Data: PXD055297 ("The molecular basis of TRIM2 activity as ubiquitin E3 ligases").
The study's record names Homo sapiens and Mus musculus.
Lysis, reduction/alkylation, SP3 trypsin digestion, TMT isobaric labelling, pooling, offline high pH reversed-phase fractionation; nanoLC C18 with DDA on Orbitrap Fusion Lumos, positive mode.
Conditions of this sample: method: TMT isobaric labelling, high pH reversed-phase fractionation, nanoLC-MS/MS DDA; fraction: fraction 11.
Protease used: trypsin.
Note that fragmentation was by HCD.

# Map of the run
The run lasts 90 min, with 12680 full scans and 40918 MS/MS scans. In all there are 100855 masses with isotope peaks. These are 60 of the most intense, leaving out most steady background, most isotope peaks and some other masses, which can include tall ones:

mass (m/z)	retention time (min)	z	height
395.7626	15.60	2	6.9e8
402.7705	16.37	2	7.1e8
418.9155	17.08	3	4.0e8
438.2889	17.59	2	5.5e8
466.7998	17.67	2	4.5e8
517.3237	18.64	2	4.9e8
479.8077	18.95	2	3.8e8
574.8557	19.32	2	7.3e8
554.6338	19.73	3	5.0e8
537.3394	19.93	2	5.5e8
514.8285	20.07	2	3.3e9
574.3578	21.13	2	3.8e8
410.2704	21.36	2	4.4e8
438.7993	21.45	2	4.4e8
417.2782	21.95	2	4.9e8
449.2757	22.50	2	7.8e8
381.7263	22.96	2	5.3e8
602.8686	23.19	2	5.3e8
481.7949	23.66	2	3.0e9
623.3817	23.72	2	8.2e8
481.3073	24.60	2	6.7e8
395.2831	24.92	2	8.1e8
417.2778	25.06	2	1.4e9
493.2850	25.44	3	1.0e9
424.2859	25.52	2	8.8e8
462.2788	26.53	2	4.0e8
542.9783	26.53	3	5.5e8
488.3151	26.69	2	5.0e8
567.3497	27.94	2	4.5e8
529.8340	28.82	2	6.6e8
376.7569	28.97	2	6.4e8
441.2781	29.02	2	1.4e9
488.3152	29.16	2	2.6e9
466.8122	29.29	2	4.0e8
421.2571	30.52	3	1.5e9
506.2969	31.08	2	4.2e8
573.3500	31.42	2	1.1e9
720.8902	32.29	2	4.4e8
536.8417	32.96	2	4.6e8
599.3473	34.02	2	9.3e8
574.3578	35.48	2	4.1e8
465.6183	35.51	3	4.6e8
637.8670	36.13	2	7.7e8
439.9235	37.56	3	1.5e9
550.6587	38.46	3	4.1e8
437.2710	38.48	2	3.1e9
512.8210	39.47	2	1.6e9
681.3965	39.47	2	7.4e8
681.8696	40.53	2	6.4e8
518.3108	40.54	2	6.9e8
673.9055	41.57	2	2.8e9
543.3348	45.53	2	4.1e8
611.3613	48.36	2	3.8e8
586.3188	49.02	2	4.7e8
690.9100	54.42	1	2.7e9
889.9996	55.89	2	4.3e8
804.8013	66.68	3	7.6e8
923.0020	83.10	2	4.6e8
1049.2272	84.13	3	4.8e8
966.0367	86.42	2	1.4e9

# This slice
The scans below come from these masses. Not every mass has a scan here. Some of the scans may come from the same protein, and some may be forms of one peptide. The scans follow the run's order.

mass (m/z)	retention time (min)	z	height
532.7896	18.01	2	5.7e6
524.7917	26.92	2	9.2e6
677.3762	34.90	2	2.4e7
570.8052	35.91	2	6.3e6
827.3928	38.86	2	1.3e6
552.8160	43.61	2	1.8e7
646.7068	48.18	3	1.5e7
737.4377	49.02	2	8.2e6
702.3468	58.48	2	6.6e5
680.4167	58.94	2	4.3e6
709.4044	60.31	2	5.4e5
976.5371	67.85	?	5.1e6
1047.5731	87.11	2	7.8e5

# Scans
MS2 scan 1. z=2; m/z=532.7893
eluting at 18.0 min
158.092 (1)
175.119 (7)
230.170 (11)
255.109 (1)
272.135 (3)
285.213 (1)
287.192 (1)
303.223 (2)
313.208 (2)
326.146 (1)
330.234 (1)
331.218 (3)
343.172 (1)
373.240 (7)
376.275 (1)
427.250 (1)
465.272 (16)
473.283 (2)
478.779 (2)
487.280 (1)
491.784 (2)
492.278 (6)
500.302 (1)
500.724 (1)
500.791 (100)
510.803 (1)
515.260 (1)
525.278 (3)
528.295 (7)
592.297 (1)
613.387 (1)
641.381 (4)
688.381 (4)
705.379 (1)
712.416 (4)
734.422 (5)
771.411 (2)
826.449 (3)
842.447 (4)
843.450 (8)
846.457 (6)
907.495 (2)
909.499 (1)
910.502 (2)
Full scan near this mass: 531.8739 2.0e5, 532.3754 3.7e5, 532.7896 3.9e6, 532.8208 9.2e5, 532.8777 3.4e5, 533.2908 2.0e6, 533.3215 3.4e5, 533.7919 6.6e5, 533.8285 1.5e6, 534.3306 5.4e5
Annotation:
mz,ion
158.092,y1-17
175.119,y1
230.170,tag ion
272.135,y2-17
343.172,y3-17
427.250,b2-64
473.283,y4
500.791,precursor-64^2+
528.295,b3-64
592.297,b3
641.381,b4-64
688.381,y6
705.379,b4
712.416,b5-64
Proposed sequence: (tmt)-M(ox)NTLANR 0.85; alternatively (tmt)-M(ox)NTLGQR 0.05
More than one peptide fits the precursor and some of the fragments.
From: Golgi SNAP receptor complex member 1 (Gosr1, O88630)

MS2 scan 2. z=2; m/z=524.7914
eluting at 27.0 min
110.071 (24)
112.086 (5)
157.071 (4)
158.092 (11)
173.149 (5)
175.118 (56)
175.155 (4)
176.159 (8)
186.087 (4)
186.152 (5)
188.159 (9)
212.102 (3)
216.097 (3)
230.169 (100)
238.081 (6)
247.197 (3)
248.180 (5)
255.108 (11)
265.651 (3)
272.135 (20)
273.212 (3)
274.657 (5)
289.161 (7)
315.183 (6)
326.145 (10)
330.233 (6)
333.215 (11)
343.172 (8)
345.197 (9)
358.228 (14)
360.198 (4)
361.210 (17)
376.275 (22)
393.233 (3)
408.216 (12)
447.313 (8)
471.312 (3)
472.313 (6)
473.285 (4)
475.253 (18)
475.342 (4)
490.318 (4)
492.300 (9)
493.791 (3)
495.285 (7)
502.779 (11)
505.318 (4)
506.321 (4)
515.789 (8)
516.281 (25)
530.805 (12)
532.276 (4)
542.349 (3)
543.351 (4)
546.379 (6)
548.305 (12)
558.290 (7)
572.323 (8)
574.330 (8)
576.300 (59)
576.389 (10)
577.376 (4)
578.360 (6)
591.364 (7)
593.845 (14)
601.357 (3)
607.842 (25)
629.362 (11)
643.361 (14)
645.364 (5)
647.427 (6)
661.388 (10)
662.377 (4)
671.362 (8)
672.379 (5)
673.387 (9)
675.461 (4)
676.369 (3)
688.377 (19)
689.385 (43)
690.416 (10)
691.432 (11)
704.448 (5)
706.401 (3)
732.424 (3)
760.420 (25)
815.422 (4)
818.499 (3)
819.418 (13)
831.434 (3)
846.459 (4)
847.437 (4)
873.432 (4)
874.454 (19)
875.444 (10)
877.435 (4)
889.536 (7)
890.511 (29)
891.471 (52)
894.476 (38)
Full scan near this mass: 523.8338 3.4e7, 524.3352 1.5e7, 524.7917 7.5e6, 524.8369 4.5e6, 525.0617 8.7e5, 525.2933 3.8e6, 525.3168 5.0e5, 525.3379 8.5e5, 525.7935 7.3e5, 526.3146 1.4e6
Compared with scan 1, the neutral mass is about 16.00 Da lighter. Recurring here: scan 1's y1, y4 and y6. Shifted by that mass: scan 1's b3 to 576.300, b4 to 689.385.
Annotation:
mz,ion
112.086,imm. R-17
158.092,y1-17
175.118,y1
230.169,tag ion
272.135,y2-17
289.161,y2
333.215,a1
343.172,y3-17
360.198,y3
361.210,b1
473.285,y4
475.253,b2
515.789,precursor-18^2+
516.281,precursor-17^2+
548.305,a3
558.290,b3-18
574.330,y5
576.300,b3
661.388,a4
688.377,y6
689.385,b4
732.424,a5
760.420,b5
874.454,b6
Proposed sequence: (tmt)-MNTLANR 0.99
From: Golgi SNAP receptor complex member 1 (Gosr1, O88630)

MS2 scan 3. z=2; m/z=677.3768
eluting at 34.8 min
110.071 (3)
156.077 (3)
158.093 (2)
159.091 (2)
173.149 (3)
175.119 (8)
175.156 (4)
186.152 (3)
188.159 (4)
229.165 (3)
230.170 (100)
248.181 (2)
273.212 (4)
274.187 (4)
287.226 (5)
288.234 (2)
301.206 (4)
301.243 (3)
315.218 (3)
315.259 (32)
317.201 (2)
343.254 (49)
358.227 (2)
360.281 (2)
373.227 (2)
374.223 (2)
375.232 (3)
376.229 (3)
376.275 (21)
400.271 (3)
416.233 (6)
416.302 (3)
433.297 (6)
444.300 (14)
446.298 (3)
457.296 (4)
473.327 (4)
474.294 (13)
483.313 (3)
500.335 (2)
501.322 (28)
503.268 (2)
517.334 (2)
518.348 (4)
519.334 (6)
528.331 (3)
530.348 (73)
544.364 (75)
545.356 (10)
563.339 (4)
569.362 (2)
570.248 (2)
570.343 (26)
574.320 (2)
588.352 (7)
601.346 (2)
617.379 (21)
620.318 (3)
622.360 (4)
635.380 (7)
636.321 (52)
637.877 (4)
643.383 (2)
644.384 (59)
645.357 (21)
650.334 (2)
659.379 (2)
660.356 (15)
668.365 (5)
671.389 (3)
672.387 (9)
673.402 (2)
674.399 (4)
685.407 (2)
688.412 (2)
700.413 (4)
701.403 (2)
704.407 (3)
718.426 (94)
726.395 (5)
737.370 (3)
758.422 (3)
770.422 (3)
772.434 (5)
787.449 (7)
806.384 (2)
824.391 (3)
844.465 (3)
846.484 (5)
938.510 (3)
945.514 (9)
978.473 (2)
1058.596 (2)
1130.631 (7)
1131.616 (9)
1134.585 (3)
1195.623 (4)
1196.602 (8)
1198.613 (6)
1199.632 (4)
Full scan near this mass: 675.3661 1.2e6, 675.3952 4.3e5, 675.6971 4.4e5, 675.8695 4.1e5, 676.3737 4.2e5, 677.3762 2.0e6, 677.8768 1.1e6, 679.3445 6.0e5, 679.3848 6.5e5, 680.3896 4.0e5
Annotation:
mz,ion
230.170,tag ion
273.212,a1
301.206,b1
376.275,y1
416.233,b2
433.297,y2
503.268,b3
530.348,y3
617.379,y4
650.334,b4
668.365,precursor-18^2+
704.407,y5
737.370,b5
806.384,b6-18
824.391,b6
938.510,y7
978.473,b8
Proposed sequence: (tmt)-ADSFSSPGK(tmt) 0.99
From: MKIAA4127 protein (Bltp3a, Q570Z6)

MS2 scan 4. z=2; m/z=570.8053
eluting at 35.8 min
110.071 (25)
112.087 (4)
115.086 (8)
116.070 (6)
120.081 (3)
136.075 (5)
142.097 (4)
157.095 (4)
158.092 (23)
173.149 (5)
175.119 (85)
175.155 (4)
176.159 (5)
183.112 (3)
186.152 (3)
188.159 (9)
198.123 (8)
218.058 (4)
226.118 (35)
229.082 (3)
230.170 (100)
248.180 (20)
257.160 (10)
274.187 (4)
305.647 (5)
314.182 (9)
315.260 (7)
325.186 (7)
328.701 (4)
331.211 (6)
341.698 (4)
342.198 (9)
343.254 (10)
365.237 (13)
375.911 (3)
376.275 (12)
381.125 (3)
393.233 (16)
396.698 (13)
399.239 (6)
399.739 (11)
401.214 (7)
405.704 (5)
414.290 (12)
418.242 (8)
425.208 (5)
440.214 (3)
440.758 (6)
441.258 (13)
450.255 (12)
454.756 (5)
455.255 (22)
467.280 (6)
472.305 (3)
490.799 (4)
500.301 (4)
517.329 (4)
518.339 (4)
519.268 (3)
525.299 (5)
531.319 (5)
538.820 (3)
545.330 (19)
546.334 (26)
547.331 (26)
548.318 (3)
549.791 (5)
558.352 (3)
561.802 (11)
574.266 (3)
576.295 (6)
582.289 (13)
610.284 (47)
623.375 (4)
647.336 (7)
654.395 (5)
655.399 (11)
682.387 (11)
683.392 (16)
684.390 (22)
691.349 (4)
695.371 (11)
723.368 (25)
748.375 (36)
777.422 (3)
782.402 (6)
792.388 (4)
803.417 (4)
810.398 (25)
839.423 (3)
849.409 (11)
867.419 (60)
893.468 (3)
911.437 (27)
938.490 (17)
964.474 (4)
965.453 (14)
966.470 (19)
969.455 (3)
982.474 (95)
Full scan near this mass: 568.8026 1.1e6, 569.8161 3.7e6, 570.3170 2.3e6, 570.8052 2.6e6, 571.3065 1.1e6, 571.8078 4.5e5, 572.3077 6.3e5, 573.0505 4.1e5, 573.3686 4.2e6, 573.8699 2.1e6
Annotation:
mz,ion
112.087,imm. R-17
136.075,imm. Y
158.092,y1-17
175.119,y1
230.170,tag ion
257.160,y2-17
274.187,y2
314.182,y3-17
331.211,y3
365.237,a1
393.233,b1
401.214,y4-17
418.242,y4
450.255,b2
531.319,y5
561.802,precursor-18^2+
582.289,a3
610.284,b3
691.349,y6
695.371,a4
723.368,b4
748.375,y7
782.402,a5
792.388,b5-18
810.398,b5
839.423,a6
849.409,b6-18
867.419,b6
Proposed sequence: (tmt)-YGC(cam)LSGVR 0.99
From: Protein RCC2 (Rcc2, Q8BK67)

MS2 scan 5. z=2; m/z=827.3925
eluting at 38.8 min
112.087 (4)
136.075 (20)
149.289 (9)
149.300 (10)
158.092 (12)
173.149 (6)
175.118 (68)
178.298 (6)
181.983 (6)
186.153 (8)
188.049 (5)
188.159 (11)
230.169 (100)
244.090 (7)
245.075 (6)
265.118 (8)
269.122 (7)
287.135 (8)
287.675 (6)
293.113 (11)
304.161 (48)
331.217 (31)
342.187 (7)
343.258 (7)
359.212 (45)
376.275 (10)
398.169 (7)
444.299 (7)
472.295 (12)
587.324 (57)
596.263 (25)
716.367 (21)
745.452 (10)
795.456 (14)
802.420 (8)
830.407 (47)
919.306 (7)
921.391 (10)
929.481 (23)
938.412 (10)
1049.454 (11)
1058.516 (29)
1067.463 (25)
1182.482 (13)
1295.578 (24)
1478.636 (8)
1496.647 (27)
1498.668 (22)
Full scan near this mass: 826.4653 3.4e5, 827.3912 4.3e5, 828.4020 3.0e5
Annotation:
mz,ion
112.087,imm. R-17
136.075,imm. Y
158.092,y1-17
175.118,y1
230.169,tag ion
244.090,int(EN)
245.075,int(DE)
265.118,int(EY-28)
287.135,y2-17
293.113,int(EY)
304.161,y2
331.217,a1
359.212,b1
444.299,a2
472.295,b2
587.324,b3
596.263,y4
716.367,b4
830.407,b5
921.391,y7-17
929.481,b6
938.412,y7
1049.454,y8-18
1058.516,b7
1067.463,y8
1182.482,y9
1295.578,y10
Proposed sequence: (tmt)-ELDENVEYEER 0.99
From: Retinoblastoma-binding protein 5 (Rbbp5, Q8BX09)

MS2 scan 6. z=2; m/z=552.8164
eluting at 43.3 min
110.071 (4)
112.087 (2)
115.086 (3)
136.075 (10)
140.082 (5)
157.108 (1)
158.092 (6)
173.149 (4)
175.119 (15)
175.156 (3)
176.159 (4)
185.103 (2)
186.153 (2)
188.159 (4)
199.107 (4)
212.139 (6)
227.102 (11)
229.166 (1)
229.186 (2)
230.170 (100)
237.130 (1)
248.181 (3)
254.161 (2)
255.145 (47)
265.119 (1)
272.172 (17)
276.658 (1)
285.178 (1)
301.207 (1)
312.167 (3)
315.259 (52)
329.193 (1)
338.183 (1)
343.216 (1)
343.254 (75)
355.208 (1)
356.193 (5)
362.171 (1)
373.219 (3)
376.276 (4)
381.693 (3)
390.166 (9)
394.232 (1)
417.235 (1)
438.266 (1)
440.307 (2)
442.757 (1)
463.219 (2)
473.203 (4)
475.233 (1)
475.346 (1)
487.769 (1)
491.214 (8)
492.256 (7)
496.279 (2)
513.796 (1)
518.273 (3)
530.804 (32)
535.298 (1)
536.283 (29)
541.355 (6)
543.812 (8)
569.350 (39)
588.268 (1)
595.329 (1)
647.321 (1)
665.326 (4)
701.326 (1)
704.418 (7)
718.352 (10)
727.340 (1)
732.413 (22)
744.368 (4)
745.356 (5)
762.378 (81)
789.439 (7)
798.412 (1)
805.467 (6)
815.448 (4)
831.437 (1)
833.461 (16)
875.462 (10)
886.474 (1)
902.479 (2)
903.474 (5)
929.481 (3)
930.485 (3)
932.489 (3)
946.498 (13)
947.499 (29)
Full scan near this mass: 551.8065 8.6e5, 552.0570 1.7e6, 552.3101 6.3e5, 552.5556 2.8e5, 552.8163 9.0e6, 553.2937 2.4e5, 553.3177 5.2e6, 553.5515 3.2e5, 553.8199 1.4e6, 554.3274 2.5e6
Annotation:
mz,ion
112.087,imm. R-17
136.075,imm. Y
157.108,y1-18
158.092,y1-17
175.119,y1
199.107,int(TP)
227.102,int(PE)
230.170,tag ion
254.161,y2-18
255.145,y2-17
265.119,int(YT)
272.172,y2
315.259,a1
343.254,b1
355.208,y3-18
356.193,y3-17
362.171,int(YTP)
373.219,y3
381.693,y6^2+
390.166,int(PEY)
440.307,b2
491.214,int(PEYT)
518.273,y4-18
536.283,y4
541.355,a3
543.812,precursor-18^2+
569.350,b3
588.268,int(PEYTP)
647.321,y5-18
665.326,y5
704.418,a4
732.413,b4
744.368,y6-18
745.356,y6-17
762.378,y6
805.467,a5
815.448,b5-18
833.461,b5
Proposed sequence: (tmt)-LPEYTPR 0.99
From: Protein RCC2 (Rcc2, Q8BK67)

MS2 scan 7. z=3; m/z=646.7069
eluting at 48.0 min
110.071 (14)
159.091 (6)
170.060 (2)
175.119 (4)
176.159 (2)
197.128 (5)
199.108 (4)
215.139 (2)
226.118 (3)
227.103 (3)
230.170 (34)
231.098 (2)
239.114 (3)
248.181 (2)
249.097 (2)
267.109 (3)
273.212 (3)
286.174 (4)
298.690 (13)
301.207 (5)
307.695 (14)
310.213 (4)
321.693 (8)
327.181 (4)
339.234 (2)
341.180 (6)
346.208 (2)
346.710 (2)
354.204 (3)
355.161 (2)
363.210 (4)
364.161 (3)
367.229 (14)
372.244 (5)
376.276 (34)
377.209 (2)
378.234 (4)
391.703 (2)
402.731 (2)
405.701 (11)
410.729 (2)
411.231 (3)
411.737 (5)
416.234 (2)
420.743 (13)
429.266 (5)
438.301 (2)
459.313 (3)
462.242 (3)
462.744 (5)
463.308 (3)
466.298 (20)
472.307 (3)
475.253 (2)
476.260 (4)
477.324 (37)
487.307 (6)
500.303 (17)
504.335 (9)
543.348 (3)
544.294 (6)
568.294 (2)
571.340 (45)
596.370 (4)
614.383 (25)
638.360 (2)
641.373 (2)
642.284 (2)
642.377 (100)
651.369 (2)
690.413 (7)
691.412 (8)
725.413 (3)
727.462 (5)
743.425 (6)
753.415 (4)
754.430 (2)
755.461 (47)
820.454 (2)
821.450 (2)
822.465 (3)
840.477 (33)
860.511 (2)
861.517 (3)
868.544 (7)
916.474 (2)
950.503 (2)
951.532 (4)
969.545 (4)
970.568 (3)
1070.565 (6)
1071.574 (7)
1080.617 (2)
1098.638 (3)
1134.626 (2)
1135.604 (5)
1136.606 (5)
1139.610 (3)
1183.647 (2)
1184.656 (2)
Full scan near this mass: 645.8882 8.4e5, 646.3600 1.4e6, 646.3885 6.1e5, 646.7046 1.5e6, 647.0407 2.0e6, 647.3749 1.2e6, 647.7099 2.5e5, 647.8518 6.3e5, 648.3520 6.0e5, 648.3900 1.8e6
Annotation:
mz,ion
110.071,imm. H
197.128,int(IT-18)
199.108,int(EP-28)
215.139,int(IT)
227.103,int(EP)
230.170,tag ion
231.098,int(TE)
239.114,int(HT)
249.097,int(EH-18)
267.109,int(EH)
273.212,a1
298.690,y3-18^2+
301.207,b1
307.695,y3^2+
363.210,y4-18^2+
364.161,int(PEH)
372.244,b2
376.276,y1
411.737,y5-18^2+
420.743,y5^2+
429.266,b3
459.313,y2-18
472.307,a4
476.260,y6-18^2+
477.324,y2
500.303,b4
543.348,a5
571.340,b5
596.370,y3-18
614.383,y3
642.377,b6
725.413,y4-18
727.462,a7
743.425,y4
755.461,b7
822.465,y5-18
840.477,y5
868.544,b8
1070.565,y7
1071.574,y7 13C
1080.617,b10-18
1098.638,b10
1183.647,y8
1184.656,y8 13C
Proposed sequence: (tmt)-AAGAAAIITEPEHTK(tmt) 0.99
From: Protein RCC2 (Rcc2, Q8BK67)

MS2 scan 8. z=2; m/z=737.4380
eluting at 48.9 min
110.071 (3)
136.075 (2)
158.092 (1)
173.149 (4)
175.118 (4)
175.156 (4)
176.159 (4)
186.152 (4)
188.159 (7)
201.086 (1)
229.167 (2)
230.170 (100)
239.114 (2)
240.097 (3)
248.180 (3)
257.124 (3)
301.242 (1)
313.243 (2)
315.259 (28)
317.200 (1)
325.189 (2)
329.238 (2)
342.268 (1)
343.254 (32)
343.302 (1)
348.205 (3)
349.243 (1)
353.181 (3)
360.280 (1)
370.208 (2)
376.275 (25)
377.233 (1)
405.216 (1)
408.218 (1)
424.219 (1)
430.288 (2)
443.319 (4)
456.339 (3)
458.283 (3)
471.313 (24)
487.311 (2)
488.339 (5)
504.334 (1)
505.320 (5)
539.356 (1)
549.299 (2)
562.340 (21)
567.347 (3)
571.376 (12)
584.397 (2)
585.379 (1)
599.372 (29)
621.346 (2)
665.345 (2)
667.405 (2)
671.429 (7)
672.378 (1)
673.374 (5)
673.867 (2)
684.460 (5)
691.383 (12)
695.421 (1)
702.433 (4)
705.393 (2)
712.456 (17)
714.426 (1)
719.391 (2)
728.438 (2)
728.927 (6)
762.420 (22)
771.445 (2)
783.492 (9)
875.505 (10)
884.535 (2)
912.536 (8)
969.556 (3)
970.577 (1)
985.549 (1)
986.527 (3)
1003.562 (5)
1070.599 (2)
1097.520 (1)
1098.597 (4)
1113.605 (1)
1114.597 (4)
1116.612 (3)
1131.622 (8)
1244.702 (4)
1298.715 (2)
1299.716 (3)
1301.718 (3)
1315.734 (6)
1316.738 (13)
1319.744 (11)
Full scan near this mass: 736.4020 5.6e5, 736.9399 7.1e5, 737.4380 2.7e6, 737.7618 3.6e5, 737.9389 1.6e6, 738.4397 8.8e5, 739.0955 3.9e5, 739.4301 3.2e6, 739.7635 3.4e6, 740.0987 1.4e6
Annotation:
mz,ion
201.086,int(AE)
230.170,tag ion
257.124,int(QQ)
315.259,a1
343.254,b1
370.208,int(QQI)
376.275,y1
443.319,a2
471.313,b2
487.311,y2-18
505.320,y2
562.340,y3
571.376,a3
599.372,b3
673.374,y4-18
684.460,a4
691.383,y4
712.456,b4
728.438,precursor-18^2+
728.927,precursor-17^2+
762.420,y5
783.492,b5
875.505,y6
884.535,a6
912.536,b6
969.556,b7
985.549,y7-18
986.527,y7-17
1003.562,y7
1070.599,a8
1098.597,b8
1113.605,y8-18
1114.597,y8-17
1131.622,y8
Proposed sequence: (tmt)-IQQIAEGEK(tmt) 0.99
From: Flotillin-2 (Flot2, Q60634)

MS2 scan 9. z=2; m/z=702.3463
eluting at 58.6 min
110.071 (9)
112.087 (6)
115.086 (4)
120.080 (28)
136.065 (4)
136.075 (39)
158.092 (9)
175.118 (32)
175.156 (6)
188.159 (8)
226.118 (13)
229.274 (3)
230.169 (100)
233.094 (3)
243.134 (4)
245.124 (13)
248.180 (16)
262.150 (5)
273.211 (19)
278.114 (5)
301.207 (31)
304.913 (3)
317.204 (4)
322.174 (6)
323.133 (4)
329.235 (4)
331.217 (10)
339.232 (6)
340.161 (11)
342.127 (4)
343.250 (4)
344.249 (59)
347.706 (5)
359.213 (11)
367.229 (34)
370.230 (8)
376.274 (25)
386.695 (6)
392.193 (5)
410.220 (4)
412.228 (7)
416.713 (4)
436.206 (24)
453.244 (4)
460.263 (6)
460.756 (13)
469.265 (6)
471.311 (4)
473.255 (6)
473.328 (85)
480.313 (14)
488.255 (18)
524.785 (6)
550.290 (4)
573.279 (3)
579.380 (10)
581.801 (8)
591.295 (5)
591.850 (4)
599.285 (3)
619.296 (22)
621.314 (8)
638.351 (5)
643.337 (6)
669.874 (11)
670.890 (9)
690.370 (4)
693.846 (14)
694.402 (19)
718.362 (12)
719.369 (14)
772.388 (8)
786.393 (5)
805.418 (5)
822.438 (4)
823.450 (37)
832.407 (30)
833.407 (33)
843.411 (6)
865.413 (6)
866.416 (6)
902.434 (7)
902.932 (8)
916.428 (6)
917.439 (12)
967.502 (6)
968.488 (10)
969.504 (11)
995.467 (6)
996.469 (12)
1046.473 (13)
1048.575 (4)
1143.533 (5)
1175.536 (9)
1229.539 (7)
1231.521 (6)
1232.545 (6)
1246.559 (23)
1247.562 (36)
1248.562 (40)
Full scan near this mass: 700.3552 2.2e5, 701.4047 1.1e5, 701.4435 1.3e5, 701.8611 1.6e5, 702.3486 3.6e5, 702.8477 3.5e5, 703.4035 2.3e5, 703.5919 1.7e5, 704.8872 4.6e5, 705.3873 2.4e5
Annotation:
mz,ion
112.087,imm. R-17
120.080,imm. F
136.075,imm. Y
158.092,y1-17
175.118,y1
230.169,tag ion
245.124,y2-17
262.150,y2
331.217,a1
359.213,b1
392.193,y3-17
460.263,a2
488.255,b2
591.295,a3
619.296,b3
690.370,a4
718.362,b4
832.407,b5
916.428,y7
995.467,b6
Proposed sequence: (tmt)-EEMVNYFSR 0.99
From: N-alpha-acetyltransferase 35, NatC auxiliary subunit (Naa35, Q6PHQ8)

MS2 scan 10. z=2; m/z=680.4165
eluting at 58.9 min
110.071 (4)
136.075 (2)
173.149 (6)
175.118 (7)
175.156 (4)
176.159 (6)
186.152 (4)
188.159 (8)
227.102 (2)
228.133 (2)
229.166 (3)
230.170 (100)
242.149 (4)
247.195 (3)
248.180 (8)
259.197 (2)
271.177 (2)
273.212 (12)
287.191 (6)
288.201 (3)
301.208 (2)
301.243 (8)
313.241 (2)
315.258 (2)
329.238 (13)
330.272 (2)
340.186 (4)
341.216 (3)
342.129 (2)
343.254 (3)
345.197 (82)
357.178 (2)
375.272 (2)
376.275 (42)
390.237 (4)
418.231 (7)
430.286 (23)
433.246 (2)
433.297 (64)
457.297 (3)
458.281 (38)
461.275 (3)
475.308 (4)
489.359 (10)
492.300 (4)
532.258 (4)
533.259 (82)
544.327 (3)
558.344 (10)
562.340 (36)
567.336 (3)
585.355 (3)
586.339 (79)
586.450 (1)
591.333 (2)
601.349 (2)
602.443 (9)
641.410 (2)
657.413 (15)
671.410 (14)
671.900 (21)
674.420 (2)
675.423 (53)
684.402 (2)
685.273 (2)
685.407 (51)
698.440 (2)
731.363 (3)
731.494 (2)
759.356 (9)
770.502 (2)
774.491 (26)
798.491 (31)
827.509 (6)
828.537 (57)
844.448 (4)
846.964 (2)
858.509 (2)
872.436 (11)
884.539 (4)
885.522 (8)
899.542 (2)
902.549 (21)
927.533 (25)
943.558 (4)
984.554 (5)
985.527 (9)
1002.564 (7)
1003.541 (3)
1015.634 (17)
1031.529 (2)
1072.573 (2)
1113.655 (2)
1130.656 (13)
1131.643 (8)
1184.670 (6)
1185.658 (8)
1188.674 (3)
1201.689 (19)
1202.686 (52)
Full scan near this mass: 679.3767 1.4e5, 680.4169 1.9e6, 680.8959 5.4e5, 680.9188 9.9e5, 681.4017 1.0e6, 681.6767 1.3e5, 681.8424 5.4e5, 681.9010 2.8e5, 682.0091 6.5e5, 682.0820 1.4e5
Annotation:
mz,ion
228.133,int(QV)
230.170,tag ion
242.149,int(IQ)
341.216,int(IQV)
345.197,b1
376.275,y1
430.286,a2
433.297,y2
458.281,b2
544.327,y3-18
558.344,a3
562.340,y3
586.339,b3
657.413,y4-18
671.410,precursor-18^2+
671.900,precursor-17^2+
675.423,y4
685.407,b4
774.491,y5
798.491,b5
884.539,y6-18
885.522,y6-17
899.542,a6
902.549,y6
927.533,b6
984.554,b7
1015.634,y7
Proposed sequence: (tmt)-DIQVLEGK(tmt) 0.99
From: NudC domain-containing protein 1 (Nudcd1, Q6PIP5)

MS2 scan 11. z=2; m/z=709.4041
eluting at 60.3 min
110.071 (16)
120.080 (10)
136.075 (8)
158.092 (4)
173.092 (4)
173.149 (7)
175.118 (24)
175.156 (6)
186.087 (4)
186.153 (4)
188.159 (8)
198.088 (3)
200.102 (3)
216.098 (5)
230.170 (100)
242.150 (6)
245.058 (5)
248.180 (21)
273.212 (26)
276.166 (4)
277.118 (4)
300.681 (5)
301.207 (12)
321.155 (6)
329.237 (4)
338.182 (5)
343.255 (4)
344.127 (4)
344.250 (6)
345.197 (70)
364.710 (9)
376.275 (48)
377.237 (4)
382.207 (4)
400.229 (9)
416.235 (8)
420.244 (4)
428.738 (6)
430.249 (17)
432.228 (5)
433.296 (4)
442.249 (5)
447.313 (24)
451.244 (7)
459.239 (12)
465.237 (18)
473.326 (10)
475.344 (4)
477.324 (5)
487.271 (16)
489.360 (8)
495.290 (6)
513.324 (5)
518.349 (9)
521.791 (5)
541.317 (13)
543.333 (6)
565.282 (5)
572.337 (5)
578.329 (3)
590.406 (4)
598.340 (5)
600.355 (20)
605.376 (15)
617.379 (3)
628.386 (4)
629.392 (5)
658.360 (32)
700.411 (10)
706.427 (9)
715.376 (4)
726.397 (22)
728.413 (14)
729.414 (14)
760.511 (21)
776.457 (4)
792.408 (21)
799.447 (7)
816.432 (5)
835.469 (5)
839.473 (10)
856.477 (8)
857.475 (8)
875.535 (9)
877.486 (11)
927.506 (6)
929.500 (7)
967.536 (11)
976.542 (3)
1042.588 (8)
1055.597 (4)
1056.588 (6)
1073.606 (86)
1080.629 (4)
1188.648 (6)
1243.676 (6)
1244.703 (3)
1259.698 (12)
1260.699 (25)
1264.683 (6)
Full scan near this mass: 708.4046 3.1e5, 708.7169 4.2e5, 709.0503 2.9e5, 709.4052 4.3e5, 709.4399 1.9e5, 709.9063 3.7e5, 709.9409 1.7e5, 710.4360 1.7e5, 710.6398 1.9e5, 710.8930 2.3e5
Annotation:
mz,ion
136.075,imm. Y
158.092,y1-17
175.118,y1
230.170,tag ion
321.155,y2-17
338.182,y2
345.197,b1
382.207,int(PVGQ)
442.249,b2
495.290,int(PVGQL)
513.324,a3
541.317,b3
598.340,b4
726.397,b5
839.473,b6
877.486,y7
967.536,b7
1056.588,y9-17
1073.606,y9
1080.629,b8
1243.676,b9
Proposed sequence: (tmt)-DPVGQLQLYR 0.99
From: Cyclic AMP-dependent transcription factor ATF-6 beta (Atf6b, O35451)

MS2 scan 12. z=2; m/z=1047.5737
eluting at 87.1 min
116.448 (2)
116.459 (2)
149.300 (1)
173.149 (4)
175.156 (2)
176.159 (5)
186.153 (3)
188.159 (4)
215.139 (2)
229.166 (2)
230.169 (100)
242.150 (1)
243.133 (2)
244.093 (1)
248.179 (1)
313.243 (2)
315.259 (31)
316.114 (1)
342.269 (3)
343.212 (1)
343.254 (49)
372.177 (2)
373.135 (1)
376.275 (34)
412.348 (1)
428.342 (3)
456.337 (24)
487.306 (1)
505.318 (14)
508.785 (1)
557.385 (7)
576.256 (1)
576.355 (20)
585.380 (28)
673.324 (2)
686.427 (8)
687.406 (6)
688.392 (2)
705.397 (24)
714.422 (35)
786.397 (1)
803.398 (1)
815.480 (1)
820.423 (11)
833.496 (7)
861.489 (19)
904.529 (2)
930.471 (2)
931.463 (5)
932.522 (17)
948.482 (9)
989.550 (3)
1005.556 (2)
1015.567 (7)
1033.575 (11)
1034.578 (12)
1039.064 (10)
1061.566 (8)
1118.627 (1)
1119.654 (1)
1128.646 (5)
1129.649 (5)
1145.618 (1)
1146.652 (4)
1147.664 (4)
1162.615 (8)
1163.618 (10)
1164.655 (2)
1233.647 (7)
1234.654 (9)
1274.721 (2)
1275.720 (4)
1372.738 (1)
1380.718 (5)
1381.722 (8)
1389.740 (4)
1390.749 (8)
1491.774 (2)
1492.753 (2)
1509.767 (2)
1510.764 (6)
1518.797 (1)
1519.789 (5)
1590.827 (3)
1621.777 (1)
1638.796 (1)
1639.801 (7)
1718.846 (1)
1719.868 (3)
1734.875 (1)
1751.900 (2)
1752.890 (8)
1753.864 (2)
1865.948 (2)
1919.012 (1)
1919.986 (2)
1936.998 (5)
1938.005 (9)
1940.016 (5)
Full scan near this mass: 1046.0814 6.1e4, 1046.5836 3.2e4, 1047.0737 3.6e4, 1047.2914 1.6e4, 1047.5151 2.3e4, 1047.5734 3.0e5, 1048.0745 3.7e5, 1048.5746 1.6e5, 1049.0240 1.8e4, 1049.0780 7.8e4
Annotation:
mz,ion
215.139,int(TL)
230.169,tag ion
242.150,int(LQ)
243.133,int(LE)
244.093,int(QD)
315.259,a1
316.114,int(DEA)
343.254,b1
372.177,int(LEE)
373.135,int(QDE)
376.275,y1
428.342,a2
456.337,b2
487.306,y2-18
505.318,y2
557.385,a3
576.355,y3
585.380,b3
686.427,a4
705.397,y4
714.422,b4
803.398,y5-17
820.423,y5
833.496,a5
861.489,b5
904.529,a6
930.471,y6-18
931.463,y6-17
932.522,b6
948.482,y6
1015.567,b7-18
1033.575,b7
1034.578,b7 13C
1039.064,precursor-17^2+
1061.566,y7
1128.646,b8-18
1129.649,b8-18 13C
1146.652,b8
1147.664,b8 13C
1162.615,y8
1163.618,y8 13C
1233.647,y9
1234.654,y9 13C
1274.721,b9
1275.720,b9 13C
1380.718,y10
1381.722,y10 13C
1389.740,b10
1509.767,y11
1518.797,b11
1621.777,y12-17
1638.796,y12
1734.875,y13-17
1751.900,y13
Proposed sequence: (tmt)-ILEEFATLQDEAEK(tmt) 0.99
From: N-alpha-acetyltransferase 35, NatC auxiliary subunit (Naa35, Q6PHQ8)

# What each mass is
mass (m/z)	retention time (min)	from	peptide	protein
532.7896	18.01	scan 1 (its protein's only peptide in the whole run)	(tmt)-M(ox)NTLANR	Gosr1 (rests on one peptide)
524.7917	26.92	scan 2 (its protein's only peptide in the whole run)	(tmt)-MNTLANR	Gosr1 (rests on one peptide)
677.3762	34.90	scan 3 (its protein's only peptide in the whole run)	(tmt)-ADSFSSPGK(tmt)	Bltp3a (rests on one peptide)
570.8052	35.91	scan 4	(tmt)-YGC(cam)LSGVR	Rcc2
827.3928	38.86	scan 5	(tmt)-ELDENVEYEER	Rbbp5
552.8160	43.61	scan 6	(tmt)-LPEYTPR	Rcc2
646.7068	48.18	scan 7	(tmt)-AAGAAAIITEPEHTK(tmt)	Rcc2
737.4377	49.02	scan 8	(tmt)-IQQIAEGEK(tmt)	Flot2
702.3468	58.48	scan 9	(tmt)-EEMVNYFSR	Naa35
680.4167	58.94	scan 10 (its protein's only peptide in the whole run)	(tmt)-DIQVLEGK(tmt)	Nudcd1 (rests on one peptide)
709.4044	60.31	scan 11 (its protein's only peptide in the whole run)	(tmt)-DPVGQLQLYR	Atf6b (rests on one peptide)
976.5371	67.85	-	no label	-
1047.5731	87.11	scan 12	(tmt)-ILEEFATLQDEAEK(tmt)	Naa35

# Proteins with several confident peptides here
- Scans 4, 6 and 7: 3 peptides of Protein RCC2 (Rcc2, Q8BK67). These scans cover residues 76-90, 140-147 and 512-518 of its 520 residues.
- Scans 9 and 12: 2 peptides of N-alpha-acetyltransferase 35, NatC auxiliary subunit (Naa35, Q6PHQ8). These scans cover residues 323-331 and 453-466 of its 725 residues.